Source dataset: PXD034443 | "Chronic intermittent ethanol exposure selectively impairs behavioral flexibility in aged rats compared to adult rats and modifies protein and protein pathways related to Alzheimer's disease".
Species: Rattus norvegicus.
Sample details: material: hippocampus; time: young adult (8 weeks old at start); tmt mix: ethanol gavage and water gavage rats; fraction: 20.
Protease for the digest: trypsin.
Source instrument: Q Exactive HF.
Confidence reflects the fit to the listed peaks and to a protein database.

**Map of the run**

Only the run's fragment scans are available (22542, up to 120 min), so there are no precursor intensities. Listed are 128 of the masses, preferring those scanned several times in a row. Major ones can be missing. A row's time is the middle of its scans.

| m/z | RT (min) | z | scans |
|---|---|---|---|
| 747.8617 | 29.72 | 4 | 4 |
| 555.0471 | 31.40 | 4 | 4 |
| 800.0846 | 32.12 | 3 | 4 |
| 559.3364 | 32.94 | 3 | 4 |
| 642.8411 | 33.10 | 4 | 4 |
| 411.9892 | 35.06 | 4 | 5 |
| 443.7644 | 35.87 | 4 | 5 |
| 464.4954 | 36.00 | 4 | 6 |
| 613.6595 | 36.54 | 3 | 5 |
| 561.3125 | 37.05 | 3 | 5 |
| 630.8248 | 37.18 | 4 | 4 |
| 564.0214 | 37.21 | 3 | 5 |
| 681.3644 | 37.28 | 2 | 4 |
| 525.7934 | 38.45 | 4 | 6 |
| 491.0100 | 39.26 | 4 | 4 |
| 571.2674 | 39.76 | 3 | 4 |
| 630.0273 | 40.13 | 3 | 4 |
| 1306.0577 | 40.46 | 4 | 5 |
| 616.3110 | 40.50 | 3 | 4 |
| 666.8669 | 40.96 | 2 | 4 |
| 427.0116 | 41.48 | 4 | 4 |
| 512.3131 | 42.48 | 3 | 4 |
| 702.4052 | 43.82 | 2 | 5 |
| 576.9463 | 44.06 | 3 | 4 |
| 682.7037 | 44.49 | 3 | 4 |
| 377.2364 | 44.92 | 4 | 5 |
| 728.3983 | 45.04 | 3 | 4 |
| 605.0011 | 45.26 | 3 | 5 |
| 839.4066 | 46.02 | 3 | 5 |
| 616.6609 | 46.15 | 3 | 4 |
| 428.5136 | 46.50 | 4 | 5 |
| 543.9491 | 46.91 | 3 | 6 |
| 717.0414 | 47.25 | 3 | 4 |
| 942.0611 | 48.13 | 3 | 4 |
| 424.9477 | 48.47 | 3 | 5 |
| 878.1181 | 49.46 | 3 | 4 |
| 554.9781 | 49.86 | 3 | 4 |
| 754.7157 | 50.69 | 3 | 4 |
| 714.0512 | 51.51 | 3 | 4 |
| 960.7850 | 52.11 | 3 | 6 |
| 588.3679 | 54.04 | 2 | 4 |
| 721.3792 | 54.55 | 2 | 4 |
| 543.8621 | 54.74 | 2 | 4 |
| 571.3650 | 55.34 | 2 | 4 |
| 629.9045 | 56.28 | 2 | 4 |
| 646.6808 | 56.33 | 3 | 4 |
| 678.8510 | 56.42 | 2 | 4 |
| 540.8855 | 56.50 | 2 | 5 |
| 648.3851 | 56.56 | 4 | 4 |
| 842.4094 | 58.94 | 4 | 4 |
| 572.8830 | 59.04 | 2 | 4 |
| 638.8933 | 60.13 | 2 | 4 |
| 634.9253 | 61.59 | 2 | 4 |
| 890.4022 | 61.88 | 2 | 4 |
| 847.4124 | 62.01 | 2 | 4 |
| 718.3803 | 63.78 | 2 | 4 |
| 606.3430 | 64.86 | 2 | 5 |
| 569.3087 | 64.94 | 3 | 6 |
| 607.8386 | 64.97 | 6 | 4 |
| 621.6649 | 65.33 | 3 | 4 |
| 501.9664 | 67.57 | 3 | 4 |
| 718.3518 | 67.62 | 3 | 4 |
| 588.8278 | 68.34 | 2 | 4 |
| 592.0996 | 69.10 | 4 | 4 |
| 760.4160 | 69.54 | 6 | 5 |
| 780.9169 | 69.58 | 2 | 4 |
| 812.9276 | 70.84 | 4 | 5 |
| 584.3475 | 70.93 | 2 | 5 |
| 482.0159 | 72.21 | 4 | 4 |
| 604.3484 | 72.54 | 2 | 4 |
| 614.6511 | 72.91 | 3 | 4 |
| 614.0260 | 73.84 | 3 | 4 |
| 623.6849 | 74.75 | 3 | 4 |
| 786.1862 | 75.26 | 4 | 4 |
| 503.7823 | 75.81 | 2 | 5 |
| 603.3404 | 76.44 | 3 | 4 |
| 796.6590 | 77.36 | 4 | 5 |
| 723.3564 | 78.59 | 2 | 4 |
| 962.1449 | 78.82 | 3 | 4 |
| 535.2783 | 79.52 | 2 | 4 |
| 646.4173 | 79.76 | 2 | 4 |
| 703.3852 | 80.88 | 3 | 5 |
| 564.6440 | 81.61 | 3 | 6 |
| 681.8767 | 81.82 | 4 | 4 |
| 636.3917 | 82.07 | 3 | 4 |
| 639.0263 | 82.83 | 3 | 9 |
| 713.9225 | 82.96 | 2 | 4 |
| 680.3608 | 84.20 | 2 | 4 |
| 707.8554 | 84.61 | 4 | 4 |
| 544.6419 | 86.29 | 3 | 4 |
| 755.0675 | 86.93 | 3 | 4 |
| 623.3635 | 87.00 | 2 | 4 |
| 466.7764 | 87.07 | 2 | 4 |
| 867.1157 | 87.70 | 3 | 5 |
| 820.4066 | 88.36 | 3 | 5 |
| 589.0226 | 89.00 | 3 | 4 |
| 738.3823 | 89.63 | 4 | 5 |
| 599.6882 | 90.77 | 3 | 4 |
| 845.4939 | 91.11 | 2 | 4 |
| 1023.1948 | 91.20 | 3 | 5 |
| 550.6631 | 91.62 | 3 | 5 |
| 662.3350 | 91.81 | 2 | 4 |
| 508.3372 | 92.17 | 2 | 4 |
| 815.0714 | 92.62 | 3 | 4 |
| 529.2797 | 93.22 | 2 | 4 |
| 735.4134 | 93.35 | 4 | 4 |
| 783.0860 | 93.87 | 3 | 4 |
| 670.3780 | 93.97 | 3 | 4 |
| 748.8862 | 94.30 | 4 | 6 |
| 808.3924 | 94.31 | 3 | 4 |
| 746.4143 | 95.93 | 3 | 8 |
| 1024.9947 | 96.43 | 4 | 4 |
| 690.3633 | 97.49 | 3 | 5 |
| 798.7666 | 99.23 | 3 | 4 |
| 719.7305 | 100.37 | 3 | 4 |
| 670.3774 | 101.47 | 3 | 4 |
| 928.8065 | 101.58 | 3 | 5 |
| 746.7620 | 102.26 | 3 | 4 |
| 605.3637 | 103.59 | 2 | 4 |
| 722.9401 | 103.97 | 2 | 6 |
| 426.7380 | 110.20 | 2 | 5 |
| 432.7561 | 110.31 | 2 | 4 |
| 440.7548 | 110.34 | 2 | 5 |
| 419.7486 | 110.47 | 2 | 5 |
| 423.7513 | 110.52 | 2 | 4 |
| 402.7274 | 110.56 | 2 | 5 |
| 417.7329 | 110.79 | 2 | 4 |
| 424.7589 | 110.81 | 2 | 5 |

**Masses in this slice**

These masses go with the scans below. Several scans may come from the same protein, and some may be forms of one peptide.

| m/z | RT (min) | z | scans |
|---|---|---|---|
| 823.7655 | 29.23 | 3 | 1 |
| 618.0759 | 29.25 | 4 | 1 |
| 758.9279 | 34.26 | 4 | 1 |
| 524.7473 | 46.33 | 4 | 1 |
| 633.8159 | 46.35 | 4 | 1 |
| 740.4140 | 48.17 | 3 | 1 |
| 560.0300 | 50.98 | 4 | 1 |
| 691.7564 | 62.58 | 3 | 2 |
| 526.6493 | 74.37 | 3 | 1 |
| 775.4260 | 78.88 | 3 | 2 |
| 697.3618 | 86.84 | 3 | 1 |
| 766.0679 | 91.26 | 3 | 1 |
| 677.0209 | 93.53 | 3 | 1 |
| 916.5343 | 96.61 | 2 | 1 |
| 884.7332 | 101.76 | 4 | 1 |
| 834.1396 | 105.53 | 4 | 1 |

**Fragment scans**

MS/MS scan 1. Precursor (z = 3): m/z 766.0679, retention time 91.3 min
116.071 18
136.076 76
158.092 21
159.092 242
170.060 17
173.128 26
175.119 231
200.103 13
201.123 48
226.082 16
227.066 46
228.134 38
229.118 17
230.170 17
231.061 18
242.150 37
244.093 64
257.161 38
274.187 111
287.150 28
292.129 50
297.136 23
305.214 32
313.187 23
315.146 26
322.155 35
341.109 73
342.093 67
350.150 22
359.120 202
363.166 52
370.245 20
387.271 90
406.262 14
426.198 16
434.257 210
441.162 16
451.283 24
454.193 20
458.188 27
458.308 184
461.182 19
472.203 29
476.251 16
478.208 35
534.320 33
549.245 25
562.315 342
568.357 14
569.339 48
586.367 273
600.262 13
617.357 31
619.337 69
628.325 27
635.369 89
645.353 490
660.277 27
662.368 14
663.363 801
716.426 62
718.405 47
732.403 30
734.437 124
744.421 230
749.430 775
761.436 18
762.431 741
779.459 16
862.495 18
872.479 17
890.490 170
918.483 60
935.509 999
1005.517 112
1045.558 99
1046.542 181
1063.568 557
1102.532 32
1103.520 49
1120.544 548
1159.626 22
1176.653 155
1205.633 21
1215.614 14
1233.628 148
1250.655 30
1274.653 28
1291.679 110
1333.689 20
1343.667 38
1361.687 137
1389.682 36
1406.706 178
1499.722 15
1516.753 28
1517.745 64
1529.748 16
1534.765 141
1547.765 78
Annotation:
175.12,y1 +R
274.19,y2 +V
387.27,y3 +L
458.31,y4 +A
586.37,y5 +Q
749.43,y6 +Y
935.51,y7 +W
1063.57,y8 +Q
1176.65,y9 +L
1291.68,y10 +D
1406.71,y11 +D
1534.77,y12 +Q
434.26,b1 +[TMTpro]-E
562.32,b2 +Q
663.36,b3 +T
762.43,b4 +V
890.49,b5 +Q
1005.52,b6 +D
1120.54,b7 +D
1233.63,b8 +L
1361.69,b9 +Q
1547.77,b10 +W
158.09,y1-17
257.16,y2-17
370.25,y3-17
569.34,y5-17
732.40,y6-17
918.48,y7-17
1046.54,y8-17
1159.63,y9-17
1274.65,y10-17
1389.68,y11-17
1516.75,y12-18
1517.75,y12-17
645.35,b3-18
744.42,b4-18
872.48,b5-18
1102.53,b7-18
1103.52,b7-17
1215.61,b8-18
1343.67,b9-18
1529.75,b10-18
406.26,a1
534.32,a2
635.37,a3
734.44,a4
862.50,a5
1205.63,a8
1333.69,a9
173.13,int(TV-28)
200.10,int(QA)
201.12,int(TV)
228.13,int(VQ)
229.12,int(DL)
231.06,int(DD)
242.15,int(LQ)
244.09,int(QD)
287.15,int(QW-28)
292.13,int(YQ)
313.19,int(QAL)
315.15,int(QW)
322.16,int(WY-28)
350.15,int(WY)
359.12,int(QDD)
363.17,int(YQA)
458.19,int(VQDD)
472.20,int(QDDL)
476.25,int(YQAL)
478.21,int(QWY)
549.25,int(WYQA)
136.08,imm Y
159.09,imm W
305.21,tag ion
Ranking:
1. [TMTpro]-EQTVQDDLQWYQALVR (prob. 0.99)

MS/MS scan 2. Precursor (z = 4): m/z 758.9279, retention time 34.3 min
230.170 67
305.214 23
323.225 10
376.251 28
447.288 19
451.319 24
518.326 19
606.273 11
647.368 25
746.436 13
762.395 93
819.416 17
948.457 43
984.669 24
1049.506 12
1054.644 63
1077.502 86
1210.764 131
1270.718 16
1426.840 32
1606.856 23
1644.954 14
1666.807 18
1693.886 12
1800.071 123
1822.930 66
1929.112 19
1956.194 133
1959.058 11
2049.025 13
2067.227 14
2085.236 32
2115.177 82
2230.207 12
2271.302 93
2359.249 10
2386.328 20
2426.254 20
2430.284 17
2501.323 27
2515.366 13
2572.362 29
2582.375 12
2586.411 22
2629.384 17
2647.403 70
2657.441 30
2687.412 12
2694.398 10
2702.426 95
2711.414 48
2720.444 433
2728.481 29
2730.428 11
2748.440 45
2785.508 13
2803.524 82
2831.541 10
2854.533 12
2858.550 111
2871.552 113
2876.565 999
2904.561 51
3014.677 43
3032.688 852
Annotation:
451.32,y1 +K[TMTpro]
984.67,y3 +TK[TMTpro]
1210.76,y5 +PE
1426.84,y7 +SE
1956.19,y9 +PK[TMTpro]
2085.24,y10 +E
2271.30,y12 +GE
2386.33,y13 +D
2515.37,y14 +E
2586.41,y15 +A
2657.44,y16 +A
376.25,b1 +[TMTpro]-A
447.29,b2 +A
518.33,b3 +A
647.37,b4 +E
762.40,b5 +D
819.42,b6 +G
948.46,b7 +E
1077.50,b8 +E
1606.86,b10 +PK[TMTpro]
1693.89,b11 +S
1822.93,b12 +E
2049.03,b14 +PE
2582.38,b16 +TK[TMTpro]
2067.23,y10-18
1049.51,a8
3032.69,precursor
746.44,int(EPK[TMTpro]S)
305.21,tag ion
Ranking:
1. [TMTpro]-AAAEDGEEPK[TMTpro]SEPETK[TMTpro]K[TMTpro] (prob. 0.99)

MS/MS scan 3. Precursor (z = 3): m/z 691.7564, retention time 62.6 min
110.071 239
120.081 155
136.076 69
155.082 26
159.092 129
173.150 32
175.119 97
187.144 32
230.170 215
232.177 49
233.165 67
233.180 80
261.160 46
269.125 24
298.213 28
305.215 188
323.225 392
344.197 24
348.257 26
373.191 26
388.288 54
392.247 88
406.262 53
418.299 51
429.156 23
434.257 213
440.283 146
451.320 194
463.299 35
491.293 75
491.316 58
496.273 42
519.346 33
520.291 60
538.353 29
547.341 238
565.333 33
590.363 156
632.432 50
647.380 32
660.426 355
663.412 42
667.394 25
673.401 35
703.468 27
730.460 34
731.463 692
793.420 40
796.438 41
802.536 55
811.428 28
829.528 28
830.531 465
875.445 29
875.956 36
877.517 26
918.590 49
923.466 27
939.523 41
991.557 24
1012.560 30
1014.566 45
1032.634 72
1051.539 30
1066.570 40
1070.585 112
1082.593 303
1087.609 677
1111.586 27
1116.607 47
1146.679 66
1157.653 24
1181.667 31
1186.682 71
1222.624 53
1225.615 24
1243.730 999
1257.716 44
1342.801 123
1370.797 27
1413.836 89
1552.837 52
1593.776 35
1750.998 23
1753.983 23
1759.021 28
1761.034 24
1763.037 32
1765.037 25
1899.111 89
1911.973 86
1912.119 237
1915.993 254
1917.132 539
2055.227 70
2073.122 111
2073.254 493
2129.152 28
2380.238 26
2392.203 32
Annotation: none
Ranking: no confident match

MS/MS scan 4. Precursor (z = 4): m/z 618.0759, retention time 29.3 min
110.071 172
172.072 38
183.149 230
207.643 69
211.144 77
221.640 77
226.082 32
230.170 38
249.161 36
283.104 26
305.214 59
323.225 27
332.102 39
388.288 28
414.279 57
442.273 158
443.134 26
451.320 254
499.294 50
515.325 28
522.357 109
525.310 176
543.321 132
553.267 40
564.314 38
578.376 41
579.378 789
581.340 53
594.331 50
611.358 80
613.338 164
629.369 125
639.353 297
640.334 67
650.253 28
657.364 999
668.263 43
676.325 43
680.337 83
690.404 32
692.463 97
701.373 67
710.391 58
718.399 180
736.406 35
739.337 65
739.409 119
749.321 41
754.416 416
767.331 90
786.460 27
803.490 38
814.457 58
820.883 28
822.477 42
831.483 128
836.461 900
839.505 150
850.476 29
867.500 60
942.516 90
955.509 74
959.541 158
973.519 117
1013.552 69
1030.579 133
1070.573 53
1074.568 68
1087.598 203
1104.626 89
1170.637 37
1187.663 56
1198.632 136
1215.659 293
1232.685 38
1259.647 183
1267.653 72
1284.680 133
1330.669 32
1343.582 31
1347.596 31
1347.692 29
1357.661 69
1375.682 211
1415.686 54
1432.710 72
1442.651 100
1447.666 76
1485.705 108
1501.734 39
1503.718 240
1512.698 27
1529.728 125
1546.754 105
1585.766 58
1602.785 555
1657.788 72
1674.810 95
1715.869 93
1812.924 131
Annotation:
451.32,y1 +K[TMTpro]
579.38,y2 +Q
739.41,y3 +C[Carbamidomethyl]
836.46,y4 +P
973.52,y5 +H
1074.57,y6 +T
1259.65,y8 +GQ
1503.72,y10 +EN[Deamidated]
1602.79,y11 +V
1715.87,y12 +I
1812.92,y13 +P
442.27,b1 +[TMTpro]-H
221.64,b1^2+
543.32,b2 +T
657.36,b3 +N
754.42,b4 +P
867.50,b5 +I
1267.65,b9
1485.71,y10-18
1585.77,y11-17
525.31,b2-18
639.35,b3-18
640.33,b3-17
736.41,b4-18
850.48,b5-17
414.28,a1
515.33,a2
629.37,a3
839.51,a5
183.15,int(PI-28)
211.14,int(PI)
110.07,imm H
305.21,tag ion
Ranking:
1. [TMTpro]-HTNPIVEN[Deamidated]GQTHPC[Carbamidomethyl]QK[TMTpro] (prob. 0.98)

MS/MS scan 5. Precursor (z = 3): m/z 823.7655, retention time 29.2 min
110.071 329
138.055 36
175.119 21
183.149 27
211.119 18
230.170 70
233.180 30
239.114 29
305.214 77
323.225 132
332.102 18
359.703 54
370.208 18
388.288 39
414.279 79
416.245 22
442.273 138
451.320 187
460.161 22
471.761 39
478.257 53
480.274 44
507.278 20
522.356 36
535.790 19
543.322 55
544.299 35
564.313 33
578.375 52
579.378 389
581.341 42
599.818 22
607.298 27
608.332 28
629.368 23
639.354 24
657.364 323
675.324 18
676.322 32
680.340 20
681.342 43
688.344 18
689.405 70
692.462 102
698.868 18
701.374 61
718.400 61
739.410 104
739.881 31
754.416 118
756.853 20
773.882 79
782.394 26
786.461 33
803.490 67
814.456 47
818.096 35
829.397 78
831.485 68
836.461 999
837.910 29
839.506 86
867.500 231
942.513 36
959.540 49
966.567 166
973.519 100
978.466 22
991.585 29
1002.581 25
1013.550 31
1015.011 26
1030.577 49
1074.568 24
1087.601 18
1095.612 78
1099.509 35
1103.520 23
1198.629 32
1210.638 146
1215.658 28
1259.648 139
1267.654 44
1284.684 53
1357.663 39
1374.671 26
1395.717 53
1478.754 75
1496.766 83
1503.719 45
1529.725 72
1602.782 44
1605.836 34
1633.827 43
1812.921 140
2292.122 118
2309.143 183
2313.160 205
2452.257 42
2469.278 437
The same neutral mass as scan 4, in a different charge state and at about the same time. Recurring here: scan 4's y3, y4, y5, y6, y8, y10, y11 and y13.
Annotation:
451.32,y1 +K[TMTpro]
579.38,y2 +Q
739.41,y3 +C[Carbamidomethyl]
370.21,y3^2+
836.46,y4 +P
973.52,y5 +H
1074.57,y6 +T
1259.65,y8 +GQ
1374.67,y9 +N[Deamidated]
1503.72,y10 +E
1602.78,y11 +V
1812.92,y13 +PI
442.27,b1 +[TMTpro]-H
543.32,b2 +T
657.36,b3 +N
754.42,b4 +P
867.50,b5 +I
966.57,b6 +V
1095.61,b7 +E
1210.64,b8 +N[Deamidated]
1267.65,b9 +G
1395.72,b10 +Q
1496.77,b11 +T
1633.83,b12 +H
639.35,b3-18
1478.75,b11-18
739.88,b11-18^2+
414.28,a1
629.37,a3
839.51,a5
1605.84,a12
818.10,precursor-17^3+
2469.28,precursor
211.12,int(TH-28)
239.11,int(TH)
110.07,imm H
305.21,tag ion
Ranking:
1. [TMTpro]-HTNPIVEN[Deamidated]GQTHPC[Carbamidomethyl]QK[TMTpro] (prob. 0.99)

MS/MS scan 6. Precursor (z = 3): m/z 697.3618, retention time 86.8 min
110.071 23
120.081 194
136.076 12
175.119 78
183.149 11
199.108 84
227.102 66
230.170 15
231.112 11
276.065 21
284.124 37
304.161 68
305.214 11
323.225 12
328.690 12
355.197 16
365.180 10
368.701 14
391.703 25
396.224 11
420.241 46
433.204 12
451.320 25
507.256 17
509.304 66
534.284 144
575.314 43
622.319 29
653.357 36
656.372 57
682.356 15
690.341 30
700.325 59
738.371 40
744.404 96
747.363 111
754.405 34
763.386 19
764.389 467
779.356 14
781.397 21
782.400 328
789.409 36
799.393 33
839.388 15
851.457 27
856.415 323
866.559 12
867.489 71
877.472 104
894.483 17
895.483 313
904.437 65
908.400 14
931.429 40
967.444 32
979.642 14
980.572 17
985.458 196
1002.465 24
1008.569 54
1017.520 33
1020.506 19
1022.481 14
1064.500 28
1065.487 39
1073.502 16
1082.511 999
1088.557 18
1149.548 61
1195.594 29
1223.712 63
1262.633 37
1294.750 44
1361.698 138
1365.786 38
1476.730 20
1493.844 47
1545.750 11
Annotation:
175.12,y1 +R
304.16,y2 +E
433.20,y3 +E
700.33,y6 +N[Ammonia-loss]GI
799.39,y7 +V
856.42,y8 +G
985.46,y9 +E
1082.51,y10 +P
1195.59,y11 +I
420.24,b1 +[TMTpro]-D
534.28,b2 +N
782.40,b4 +FT
895.48,b5 +L
1008.57,b6 +I
839.39,y8-17
967.44,y9-18
1064.50,y10-18
1065.49,y10-17
764.39,b4-18
877.47,b5-18
653.36,a3
754.41,a4
867.49,a5
980.57,a6
199.11,int(PE-28)
227.10,int(PE)
284.12,int(PEG)
120.08,imm F
305.21,tag ion
Ranking:
1. [TMTpro]-DNFTLIPEGVN[Ammonia-loss]GIEER (prob. 0.70)
2. none of these (prob. 0.30)

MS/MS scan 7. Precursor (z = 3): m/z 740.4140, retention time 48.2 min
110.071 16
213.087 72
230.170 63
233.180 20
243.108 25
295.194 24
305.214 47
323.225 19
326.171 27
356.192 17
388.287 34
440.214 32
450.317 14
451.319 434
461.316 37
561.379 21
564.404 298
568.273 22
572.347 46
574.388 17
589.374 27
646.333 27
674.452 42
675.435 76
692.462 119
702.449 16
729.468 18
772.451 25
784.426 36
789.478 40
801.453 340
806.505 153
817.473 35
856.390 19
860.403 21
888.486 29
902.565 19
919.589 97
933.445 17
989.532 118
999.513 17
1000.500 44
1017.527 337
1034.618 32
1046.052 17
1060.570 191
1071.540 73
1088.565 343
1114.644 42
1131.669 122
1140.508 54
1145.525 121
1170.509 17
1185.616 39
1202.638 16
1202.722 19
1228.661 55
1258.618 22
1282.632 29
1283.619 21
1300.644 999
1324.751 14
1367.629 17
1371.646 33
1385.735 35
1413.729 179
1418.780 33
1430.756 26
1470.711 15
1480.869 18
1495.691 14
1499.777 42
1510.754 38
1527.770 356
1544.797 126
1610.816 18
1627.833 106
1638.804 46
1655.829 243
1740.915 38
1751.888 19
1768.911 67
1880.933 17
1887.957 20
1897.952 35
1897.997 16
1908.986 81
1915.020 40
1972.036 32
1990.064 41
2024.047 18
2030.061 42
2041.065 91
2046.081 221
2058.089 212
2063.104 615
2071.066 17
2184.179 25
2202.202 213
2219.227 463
Annotation:
451.32,y1 +K[TMTpro]
564.40,y2 +L
692.46,y3 +Q
806.51,y4 +N
919.59,y5 +L
1034.62,y6 +D
1131.67,y7 +P
1418.78,y10 +SEA
461.32,b1 +[TMTpro]-R
589.37,b2 +Q
295.19,b2^2+
801.45,b4 +PD
888.49,b5 +S
1017.53,b6 +E
1088.57,b7 +A
1185.62,b8 +P
1300.64,b9 +D
1413.73,b10 +L
1527.77,b11 +N
1655.83,b12 +Q
1768.91,b13 +L
674.45,y3-18
675.44,y3-17
789.48,y4-17
902.57,y5-17
1114.64,y7-17
1740.92,y13-18
572.35,b2-17
784.43,b4-17
999.51,b6-18
1000.50,b6-17
1071.54,b7-17
1282.63,b9-18
1283.62,b9-17
1510.75,b11-17
1638.80,b12-17
1751.89,b13-17
561.38,a2
989.53,a6
1060.57,a7
1385.74,a10
1499.78,a11
1627.83,a12
2219.23,precursor
213.09,int(PD)
243.11,int(NQ)
326.17,int(PDL)
356.19,int(LNQ)
440.21,int(PDLN)
568.27,int(PDLNQ)
305.21,tag ion
Ranking:
1. [TMTpro]-RQPDSEAPDLNQLK[TMTpro] (prob. 0.99)

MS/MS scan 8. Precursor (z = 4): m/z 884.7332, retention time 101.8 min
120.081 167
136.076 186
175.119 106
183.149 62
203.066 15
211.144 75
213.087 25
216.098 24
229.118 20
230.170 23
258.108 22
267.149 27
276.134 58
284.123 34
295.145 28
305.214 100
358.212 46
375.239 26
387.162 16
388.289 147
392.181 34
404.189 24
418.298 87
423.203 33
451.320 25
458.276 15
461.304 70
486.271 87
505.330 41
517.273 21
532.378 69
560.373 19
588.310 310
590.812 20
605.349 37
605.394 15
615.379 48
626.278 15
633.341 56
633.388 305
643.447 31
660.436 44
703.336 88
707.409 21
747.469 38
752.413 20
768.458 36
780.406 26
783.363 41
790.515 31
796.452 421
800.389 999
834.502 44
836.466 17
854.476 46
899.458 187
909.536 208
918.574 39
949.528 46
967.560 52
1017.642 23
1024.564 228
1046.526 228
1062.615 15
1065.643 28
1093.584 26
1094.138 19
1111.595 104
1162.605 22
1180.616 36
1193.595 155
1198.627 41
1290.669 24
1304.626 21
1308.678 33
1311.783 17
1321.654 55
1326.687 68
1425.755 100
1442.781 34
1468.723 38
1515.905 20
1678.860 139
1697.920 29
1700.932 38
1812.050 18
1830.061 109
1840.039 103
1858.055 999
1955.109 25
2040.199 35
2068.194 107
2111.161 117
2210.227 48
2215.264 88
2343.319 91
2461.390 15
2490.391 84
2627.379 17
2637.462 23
Annotation:
175.12,y1 +R
404.19,y3 +ND
517.27,y4 +L
588.31,y5 +A
703.34,y6 +D
800.39,y7 +P
899.46,y8 +V
1046.53,y9 +F
1193.60,y10 +F
1321.65,y11 +Q
1468.72,y12 +F
1678.86,y14 +PL
2111.16,y15 +K[TMTpro]
2210.23,y16 +V
2627.38,y20
780.41,y24^4+
418.30,b1 +[TMTpro]-L
505.33,b2 +S
633.39,b3 +Q
796.45,b4 +Y
909.54,b5 +L
1024.56,b6 +D
1111.60,b7 +S
1198.63,b8 +S
1326.69,b9 +Q
1425.76,b10 +V
1858.06,b11 +K[TMTpro]
1955.11,b12 +P
2068.19,b13 +L
2215.26,b14 +F
2343.32,b15 +Q
2490.39,b16 +F
2637.46,b17 +F
387.16,y3-17
783.36,y7-17
392.18,y7-17^2+
1304.63,y11-17
615.38,b3-18
1093.58,b7-18
1180.62,b8-18
1308.68,b9-18
1840.04,b11-18
605.39,a3
768.46,a4
1830.06,a11
2040.20,a13
183.15,int(PL-28)
203.07,int(DS)
211.14,int(PL)
213.09,int(PD)
216.10,int(SQ)
229.12,int(LD)
267.15,int(FF-28)
276.13,int(FQ)
284.12,int(PDA)
295.15,int(FF)
358.21,int(PLF)
423.20,int(FQF)
486.27,int(PLFQ)
532.38,int(VK[TMTpro])
626.28,int(PDALND)
633.34,int(PLFQF)
643.45,int(K[TMTpro]PL)
660.44,int(QVK[TMTpro])
747.47,int(SQVK[TMTpro])
790.52,int(K[TMTpro]PLF)
120.08,imm F
136.08,imm Y
305.21,tag ion
Ranking:
1. [TMTpro]-LSQYLDSSQVK[TMTpro]PLFQFFVPDALNDR (prob. 0.99)

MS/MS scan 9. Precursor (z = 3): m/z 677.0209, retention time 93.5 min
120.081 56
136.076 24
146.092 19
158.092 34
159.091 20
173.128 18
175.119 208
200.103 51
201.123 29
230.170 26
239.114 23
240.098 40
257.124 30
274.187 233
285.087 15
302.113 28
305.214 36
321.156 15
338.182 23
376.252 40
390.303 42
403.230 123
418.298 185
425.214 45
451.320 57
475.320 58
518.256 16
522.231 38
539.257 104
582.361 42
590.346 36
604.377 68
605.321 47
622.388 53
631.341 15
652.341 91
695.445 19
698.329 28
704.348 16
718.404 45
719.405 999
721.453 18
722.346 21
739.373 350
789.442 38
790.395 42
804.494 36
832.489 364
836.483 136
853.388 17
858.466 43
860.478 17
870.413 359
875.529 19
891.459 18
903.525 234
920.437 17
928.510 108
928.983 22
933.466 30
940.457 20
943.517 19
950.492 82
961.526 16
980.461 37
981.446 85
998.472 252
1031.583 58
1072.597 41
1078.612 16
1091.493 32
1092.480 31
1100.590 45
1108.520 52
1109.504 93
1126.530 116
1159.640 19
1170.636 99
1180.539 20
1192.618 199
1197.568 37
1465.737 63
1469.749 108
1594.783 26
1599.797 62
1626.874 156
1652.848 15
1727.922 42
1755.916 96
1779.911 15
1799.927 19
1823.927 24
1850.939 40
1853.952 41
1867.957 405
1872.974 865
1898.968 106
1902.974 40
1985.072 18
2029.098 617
Annotation:
175.12,y1 +R
338.18,y2 +Y
425.21,y3 +S
539.26,y4 +N
652.34,y5 +L
739.37,y6 +S
870.41,y7 +M
998.47,y8 +Q
1126.53,y9 +Q
1197.57,y10 +A
418.30,b1 +[TMTpro]-I
604.38,b2 +W
719.41,b3 +D
832.49,b4 +L
903.53,b5 +A
1031.58,b6 +Q
1159.64,b7 +Q
158.09,y1-17
321.16,y2-17
522.23,y4-17
722.35,y6-17
853.39,y7-17
980.46,y8-18
981.45,y8-17
1108.52,y9-18
1109.50,y9-17
1180.54,y10-17
390.30,a1
804.49,a4
875.53,a5
173.13,int(SL-28)
200.10,int(AQ)
201.12,int(SL)
257.12,int(QQ)
302.11,int(WD)
136.08,imm Y
159.09,imm W
305.21,tag ion
Ranking:
1. [TMTpro]-IWDLAQQMSLNSYR (prob. 0.99)

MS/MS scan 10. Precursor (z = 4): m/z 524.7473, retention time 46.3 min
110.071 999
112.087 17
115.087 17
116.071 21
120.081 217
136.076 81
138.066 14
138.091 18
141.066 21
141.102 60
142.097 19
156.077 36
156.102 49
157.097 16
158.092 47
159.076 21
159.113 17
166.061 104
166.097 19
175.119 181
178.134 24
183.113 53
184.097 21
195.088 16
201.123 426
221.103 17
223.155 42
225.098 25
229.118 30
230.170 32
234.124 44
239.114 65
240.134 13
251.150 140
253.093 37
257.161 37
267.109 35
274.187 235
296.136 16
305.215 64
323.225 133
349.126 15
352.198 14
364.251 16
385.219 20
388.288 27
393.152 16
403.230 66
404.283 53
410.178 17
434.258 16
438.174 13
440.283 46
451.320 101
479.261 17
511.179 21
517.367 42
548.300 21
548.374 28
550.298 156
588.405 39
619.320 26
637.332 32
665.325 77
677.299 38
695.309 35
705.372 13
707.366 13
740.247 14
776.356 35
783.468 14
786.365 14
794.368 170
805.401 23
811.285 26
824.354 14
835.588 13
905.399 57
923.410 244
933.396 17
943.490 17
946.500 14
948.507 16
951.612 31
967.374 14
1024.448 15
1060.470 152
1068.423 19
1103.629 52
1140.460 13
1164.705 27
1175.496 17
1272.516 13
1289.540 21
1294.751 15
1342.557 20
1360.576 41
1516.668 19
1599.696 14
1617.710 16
Annotation:
175.12,y1 +R
274.19,y2 +V
403.23,y3 +E
550.30,y4 +F
665.33,y5 +D
794.37,y6 +E
923.41,y7 +E
1060.47,y8 +H
1175.50,y9 +D
1289.54,y10 +N
1360.58,y11 +A
1516.67,y13 +GV
1617.71,y14 +T
229.12,b2 +DL
479.26,b4 +IH
240.13,b4^2+
637.33,b6 +TG
158.09,y1-17
257.16,y2-17
385.22,y3-18
776.36,y6-18
905.40,y7-18
1272.52,y10-17
1342.56,y11-18
1599.70,y14-18
619.32,b6-18
201.12,a2
141.07,int(TG-18)
157.10,int(GV)
159.08,int(TG)
221.10,int(HT-18)
223.16,int(IH-28)
225.10,int(DH-28)
239.11,int(HT)
251.15,int(IH)
253.09,int(DH)
267.11,int(HE)
296.14,int(HTG)
352.20,int(IHT)
438.17,int(ANDH)
511.18,int(DHEE)
110.07,imm H
112.09,imm R-17
120.08,imm F
Ranking:
1. DLIHTGVANDHEEDFEVR (prob. 0.99)

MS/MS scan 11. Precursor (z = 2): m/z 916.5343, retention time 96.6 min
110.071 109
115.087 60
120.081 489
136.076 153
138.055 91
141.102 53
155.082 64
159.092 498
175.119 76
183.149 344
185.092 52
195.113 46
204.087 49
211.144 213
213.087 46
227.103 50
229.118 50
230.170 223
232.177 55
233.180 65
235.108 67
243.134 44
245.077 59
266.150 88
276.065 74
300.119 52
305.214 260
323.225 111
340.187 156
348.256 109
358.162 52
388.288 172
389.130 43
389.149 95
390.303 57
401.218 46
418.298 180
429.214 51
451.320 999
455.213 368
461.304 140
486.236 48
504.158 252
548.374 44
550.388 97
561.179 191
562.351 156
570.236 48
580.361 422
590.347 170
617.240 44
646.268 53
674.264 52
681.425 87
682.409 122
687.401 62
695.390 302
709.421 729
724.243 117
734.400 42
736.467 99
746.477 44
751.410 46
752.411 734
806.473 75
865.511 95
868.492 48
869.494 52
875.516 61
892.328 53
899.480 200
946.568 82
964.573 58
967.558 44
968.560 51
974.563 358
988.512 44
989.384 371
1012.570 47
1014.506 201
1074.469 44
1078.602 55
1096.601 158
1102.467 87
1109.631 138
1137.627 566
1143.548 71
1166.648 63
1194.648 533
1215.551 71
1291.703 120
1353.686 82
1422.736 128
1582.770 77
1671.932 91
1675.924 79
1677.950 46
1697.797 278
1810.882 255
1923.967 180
Annotation:
451.32,y1 +K[TMTpro]
550.39,y2 +V
736.47,y3 +W
865.51,y4 +E
964.57,y5 +V
418.30,b1 +[TMTpro]-L
682.41,b3 +YT
868.49,b4 +W
967.56,b5 +V
1096.60,b6 +E
946.57,y5-18
390.30,a1
136.08,imm Y
159.09,imm W
305.21,tag ion
869.49,b4 isotope
968.56,b5 isotope
Ranking:
1. [TMTpro]-LYTWVEWVK[TMTpro] (prob. 0.99)

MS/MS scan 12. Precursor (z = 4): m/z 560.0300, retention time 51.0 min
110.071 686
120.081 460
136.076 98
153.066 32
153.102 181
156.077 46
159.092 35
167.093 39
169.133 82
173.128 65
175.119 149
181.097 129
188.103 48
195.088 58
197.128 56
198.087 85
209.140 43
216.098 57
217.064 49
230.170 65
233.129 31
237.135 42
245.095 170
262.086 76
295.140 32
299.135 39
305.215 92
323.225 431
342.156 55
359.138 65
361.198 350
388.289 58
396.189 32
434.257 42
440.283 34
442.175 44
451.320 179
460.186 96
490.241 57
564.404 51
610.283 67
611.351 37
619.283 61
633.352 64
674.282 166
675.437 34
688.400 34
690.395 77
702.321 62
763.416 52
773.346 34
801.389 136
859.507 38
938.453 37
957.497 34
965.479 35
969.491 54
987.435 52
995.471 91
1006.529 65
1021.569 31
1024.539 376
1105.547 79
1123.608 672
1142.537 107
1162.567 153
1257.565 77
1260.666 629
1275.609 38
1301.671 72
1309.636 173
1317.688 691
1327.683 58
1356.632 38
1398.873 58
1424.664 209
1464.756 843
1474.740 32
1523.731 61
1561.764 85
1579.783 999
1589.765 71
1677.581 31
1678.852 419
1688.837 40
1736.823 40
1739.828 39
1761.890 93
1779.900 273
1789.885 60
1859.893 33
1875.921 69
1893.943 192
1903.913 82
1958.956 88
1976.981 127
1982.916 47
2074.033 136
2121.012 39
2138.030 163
Annotation: none
Ranking: no reliable match

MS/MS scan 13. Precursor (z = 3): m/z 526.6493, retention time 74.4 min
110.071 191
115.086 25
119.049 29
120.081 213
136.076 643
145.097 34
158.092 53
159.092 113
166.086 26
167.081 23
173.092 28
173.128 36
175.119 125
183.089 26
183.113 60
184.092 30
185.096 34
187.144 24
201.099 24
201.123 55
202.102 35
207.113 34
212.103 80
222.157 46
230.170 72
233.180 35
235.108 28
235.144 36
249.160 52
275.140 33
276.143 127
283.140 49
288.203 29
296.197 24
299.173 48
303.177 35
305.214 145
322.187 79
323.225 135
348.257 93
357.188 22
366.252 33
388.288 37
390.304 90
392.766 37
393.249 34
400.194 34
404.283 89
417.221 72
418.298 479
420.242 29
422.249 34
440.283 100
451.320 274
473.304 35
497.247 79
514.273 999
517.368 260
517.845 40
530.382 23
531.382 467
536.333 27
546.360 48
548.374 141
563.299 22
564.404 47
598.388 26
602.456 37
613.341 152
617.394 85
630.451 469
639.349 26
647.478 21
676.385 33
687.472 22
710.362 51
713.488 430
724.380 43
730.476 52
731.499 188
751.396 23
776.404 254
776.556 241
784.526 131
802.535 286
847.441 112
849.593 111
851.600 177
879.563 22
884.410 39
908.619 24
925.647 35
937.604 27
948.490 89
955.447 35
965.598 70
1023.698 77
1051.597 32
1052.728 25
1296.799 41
Annotation:
175.12,y1 +R
303.18,y3 +AG
417.22,y4 +N
514.27,y5 +P
613.34,y6 +V
776.40,y7 +Y
847.44,y8 +A
948.49,y9 +T
418.30,b1 +[TMTpro]-I
531.38,b2 +L
630.45,b3 +V
731.50,b4 +T
802.54,b5 +A
965.60,b6 +Y
158.09,y1-17
400.19,y4-17
497.25,y5-17
713.49,b4-18
784.53,b5-18
390.30,a1
602.46,a3
937.60,a6
145.10,int(TA-28)
173.09,int(TA)
173.13,int(VT-28)
183.11,int(VT-18)
201.12,int(VT)
207.11,int(AY-28)
212.10,int(PN)
235.11,int(AY)
283.14,int(PNA)
136.08,imm Y
305.21,tag ion
Ranking:
1. [TMTpro]-ILVTAYVPNAGR (prob. 0.99)

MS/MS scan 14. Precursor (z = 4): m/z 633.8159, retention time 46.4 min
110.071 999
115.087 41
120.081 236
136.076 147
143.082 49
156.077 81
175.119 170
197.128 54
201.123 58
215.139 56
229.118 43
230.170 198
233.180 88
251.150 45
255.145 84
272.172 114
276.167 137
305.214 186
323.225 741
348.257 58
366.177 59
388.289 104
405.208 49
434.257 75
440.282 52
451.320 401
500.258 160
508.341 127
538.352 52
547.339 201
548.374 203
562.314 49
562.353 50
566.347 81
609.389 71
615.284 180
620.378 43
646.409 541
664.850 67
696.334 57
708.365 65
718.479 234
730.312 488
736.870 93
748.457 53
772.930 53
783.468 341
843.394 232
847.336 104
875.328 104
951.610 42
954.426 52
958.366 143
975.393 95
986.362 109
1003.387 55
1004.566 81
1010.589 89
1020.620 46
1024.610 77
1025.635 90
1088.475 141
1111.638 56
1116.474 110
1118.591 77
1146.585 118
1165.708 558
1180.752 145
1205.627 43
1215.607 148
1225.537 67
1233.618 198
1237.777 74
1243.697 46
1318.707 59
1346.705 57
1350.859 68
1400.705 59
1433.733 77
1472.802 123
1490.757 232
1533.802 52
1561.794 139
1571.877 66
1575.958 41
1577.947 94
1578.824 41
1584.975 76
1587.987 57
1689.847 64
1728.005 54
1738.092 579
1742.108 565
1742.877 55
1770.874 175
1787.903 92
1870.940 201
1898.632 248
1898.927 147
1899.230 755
Annotation:
175.12,y1 +R
272.17,y2 +P
500.26,y4 +NN
615.28,y5 +D
730.31,y6 +D
843.39,y7 +I
1146.59,b7
1233.62,b8 +S
1346.71,b9 +L
1433.73,b10 +S
1490.76,b11 +G
1561.79,b12 +A
1689.85,b13 +Q
255.15,y2-17
954.43,y8-17
1215.61,b8-18
664.85,b9-18^2+
708.37,b10-18^2+
736.87,b11-18^2+
1118.59,a7
1205.63,a8
1318.71,a9
1533.80,a12
110.07,imm H
120.08,imm F
305.21,tag ion
Ranking:
1. [TMTpro]-N[Deamidated]LHQSNFSLSGAQIDDNNPR (prob. 0.50)
2. [TMTpro]-NLHQSN[Deamidated]FSLSGAQIDDNNPR (prob. 0.40)
3. [TMTpro]-NLHQ[Deamidated]SNFSLSGAQIDDNNPR (prob. 0.05)
The fragments leave the site open.

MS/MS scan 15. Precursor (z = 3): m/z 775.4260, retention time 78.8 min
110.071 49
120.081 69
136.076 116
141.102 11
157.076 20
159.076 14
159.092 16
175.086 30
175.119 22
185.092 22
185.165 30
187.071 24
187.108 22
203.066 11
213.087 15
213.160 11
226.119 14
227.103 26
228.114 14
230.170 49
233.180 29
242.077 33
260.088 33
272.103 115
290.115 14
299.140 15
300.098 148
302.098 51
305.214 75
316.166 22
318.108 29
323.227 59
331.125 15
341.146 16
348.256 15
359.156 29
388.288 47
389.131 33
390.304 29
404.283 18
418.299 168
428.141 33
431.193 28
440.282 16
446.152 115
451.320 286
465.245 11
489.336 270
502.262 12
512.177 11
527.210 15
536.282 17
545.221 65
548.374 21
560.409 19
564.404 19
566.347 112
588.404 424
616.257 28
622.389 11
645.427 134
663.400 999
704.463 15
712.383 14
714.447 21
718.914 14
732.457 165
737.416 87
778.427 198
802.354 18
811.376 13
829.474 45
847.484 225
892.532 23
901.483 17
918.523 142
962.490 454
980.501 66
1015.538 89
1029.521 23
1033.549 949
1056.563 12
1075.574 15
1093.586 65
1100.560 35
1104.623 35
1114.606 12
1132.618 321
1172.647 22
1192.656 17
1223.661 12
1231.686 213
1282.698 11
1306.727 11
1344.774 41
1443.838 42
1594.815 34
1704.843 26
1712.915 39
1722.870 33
Annotation:
451.32,y1 +K[TMTpro]
566.35,y2 +D
663.40,y3 +P
778.43,y4 +D
980.50,y5 +W[Oxidation]
1093.59,y6 +I
1192.66,y7 +V
418.30,b1 +[TMTpro]-I
489.34,b2 +A
588.40,b3 +V
645.43,b4 +G
732.46,b5 +S
847.48,b6 +D
918.52,b7 +A
1033.55,b8 +D
1132.62,b9 +V
1231.69,b10 +V
1344.77,b11 +I
962.49,y5-18
1075.57,y6-18
714.45,b5-18
829.47,b6-18
1015.54,b8-18
1114.61,b9-18
390.30,a1
560.41,a3
704.46,a5
1104.62,a9
159.08,int(DA-28)
185.09,int(DP-28)
185.17,int(VI-28)
187.07,int(DA)
203.07,int(SD)
213.09,int(DP)
213.16,int(VI)
242.08,int(GSD-18)
260.09,int(GSD)
290.12,int(W[Oxidation]D-28)
302.10,int(DAD)
316.17,int(IW[Oxidation])
318.11,int(W[Oxidation]D)
331.13,int(GSDA)
359.16,int(VGSD)
389.13,int(SDAD)
431.19,int(IW[Oxidation]D)
159.09,imm W
305.21,tag ion
Ranking:
1. [TMTpro]-IAVGSDADVVIW[Oxidation]DPDK[TMTpro] (prob. 0.90)

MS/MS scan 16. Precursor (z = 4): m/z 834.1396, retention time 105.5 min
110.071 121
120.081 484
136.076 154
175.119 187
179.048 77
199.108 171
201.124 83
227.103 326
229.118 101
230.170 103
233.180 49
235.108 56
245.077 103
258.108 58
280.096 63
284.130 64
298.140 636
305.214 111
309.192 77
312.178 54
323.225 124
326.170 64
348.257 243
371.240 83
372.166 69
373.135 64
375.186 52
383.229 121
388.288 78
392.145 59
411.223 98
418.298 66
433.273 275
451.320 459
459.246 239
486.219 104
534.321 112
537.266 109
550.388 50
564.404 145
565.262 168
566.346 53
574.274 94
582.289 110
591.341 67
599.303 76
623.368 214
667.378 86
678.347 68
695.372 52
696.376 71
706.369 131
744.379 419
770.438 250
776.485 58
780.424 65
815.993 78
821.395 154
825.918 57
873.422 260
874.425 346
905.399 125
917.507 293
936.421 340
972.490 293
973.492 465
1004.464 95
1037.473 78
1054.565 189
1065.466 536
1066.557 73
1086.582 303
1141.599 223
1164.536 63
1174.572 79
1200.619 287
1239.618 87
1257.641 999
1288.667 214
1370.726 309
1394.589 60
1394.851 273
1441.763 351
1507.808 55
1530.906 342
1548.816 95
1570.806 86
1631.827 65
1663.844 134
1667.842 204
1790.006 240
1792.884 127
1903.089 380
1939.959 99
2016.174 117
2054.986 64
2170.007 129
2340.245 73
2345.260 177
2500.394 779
Annotation:
451.32,y1 +K[TMTpro]
566.35,y2 +D
623.37,y3 +G
770.44,y4 +F
917.51,y5 +F
1054.57,y6 +H
1141.60,y7 +S
1288.67,y8 +F
1548.82,y10 +FI
1663.84,y11 +D
1792.88,y12 +E
1939.96,y13 +F
2054.99,y14 +D
2170.01,y15 +D
433.27,b1 +[TMTpro]-Q
534.32,b2 +T
591.34,b3 +G
706.37,b4 +D
821.40,b5 +D
936.42,b6 +D
1065.47,b7 +E
1164.54,b8 +V
1394.59,b10 +DD
1037.47,a7
372.17,int(FSH)
392.15,int(DFE)
110.07,imm H
120.08,imm F
305.21,tag ion
Ranking:
1. [TMTpro]-QTGDDDEVDDFEDFIFSHFFGDK[TMTpro] (prob. 0.99)

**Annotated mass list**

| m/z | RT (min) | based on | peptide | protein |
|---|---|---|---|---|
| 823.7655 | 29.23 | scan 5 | [TMTpro]-HTNPIVEN[Deamidated]GQTHPC[Carbamidomethyl]QK[TMTpro] | Tnpo3 |
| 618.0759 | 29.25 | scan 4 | [TMTpro]-HTNPIVEN[Deamidated]GQTHPC[Carbamidomethyl]QK[TMTpro] | Tnpo3 |
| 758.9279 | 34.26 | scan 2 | [TMTpro]-AAAEDGEEPK[TMTpro]SEPETK[TMTpro]K[TMTpro] | Apex1 |
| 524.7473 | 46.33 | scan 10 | DLIHTGVANDHEEDFEVR | Tnpo3 |
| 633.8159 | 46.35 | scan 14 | [TMTpro]-N[Deamidated]LHQSNFSLSGAQIDDNNPR (site uncertain) | Crmp1 |
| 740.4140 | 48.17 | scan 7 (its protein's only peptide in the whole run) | [TMTpro]-RQPDSEAPDLNQLK[TMTpro] | KIAA1671 homolog (A0A8I6AS67) (rests on one peptide) |
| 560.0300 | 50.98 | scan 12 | no label | - |
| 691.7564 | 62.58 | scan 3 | no label | - |
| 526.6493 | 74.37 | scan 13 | [TMTpro]-ILVTAYVPNAGR | Apex1 |
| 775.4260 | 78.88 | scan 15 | [TMTpro]-IAVGSDADVVIW[Oxidation]DPDK[TMTpro] | Crmp1 |
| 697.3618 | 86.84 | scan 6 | [TMTpro]-DNFTLIPEGVN[Ammonia-loss]GIEER (uncertain) | Crmp1, if the peptide is right |
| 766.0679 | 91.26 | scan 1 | [TMTpro]-EQTVQDDLQWYQALVR | Gpr158 |
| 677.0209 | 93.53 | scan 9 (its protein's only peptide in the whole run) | [TMTpro]-IWDLAQQMSLNSYR | Wdr77 (rests on one peptide) |
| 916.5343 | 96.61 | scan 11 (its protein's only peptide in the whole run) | [TMTpro]-LYTWVEWVK[TMTpro] | Lars1 (rests on one peptide) |
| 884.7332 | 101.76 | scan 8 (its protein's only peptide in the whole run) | [TMTpro]-LSQYLDSSQVK[TMTpro]PLFQFFVPDALNDR | Gcn1 (rests on one peptide) |
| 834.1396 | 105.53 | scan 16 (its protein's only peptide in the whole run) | [TMTpro]-QTGDDDEVDDFEDFIFSHFFGDK[TMTpro] | Pbxip1 (rests on one peptide) |

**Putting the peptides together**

- Scans 2 and 13: 2 peptides of DNA repair nuclease/redox regulator APEX1 (Apex1, P43138). These scans cover residues 8-24 and 165-176 of its 317 residues.
- Scans 4, 5 and 10: 2 peptides of Transportin 3 (Tnpo3, D4AAM0). These scans cover residues 621-636 and 801-818 of its 923 residues.
- Scans 14 and 15: 2 peptides of Dihydropyrimidinase-related protein 1 (Crmp1, Q62950). These scans cover residues 401-416 and 533-552 of its 572 residues. Scan 6 may belong here too.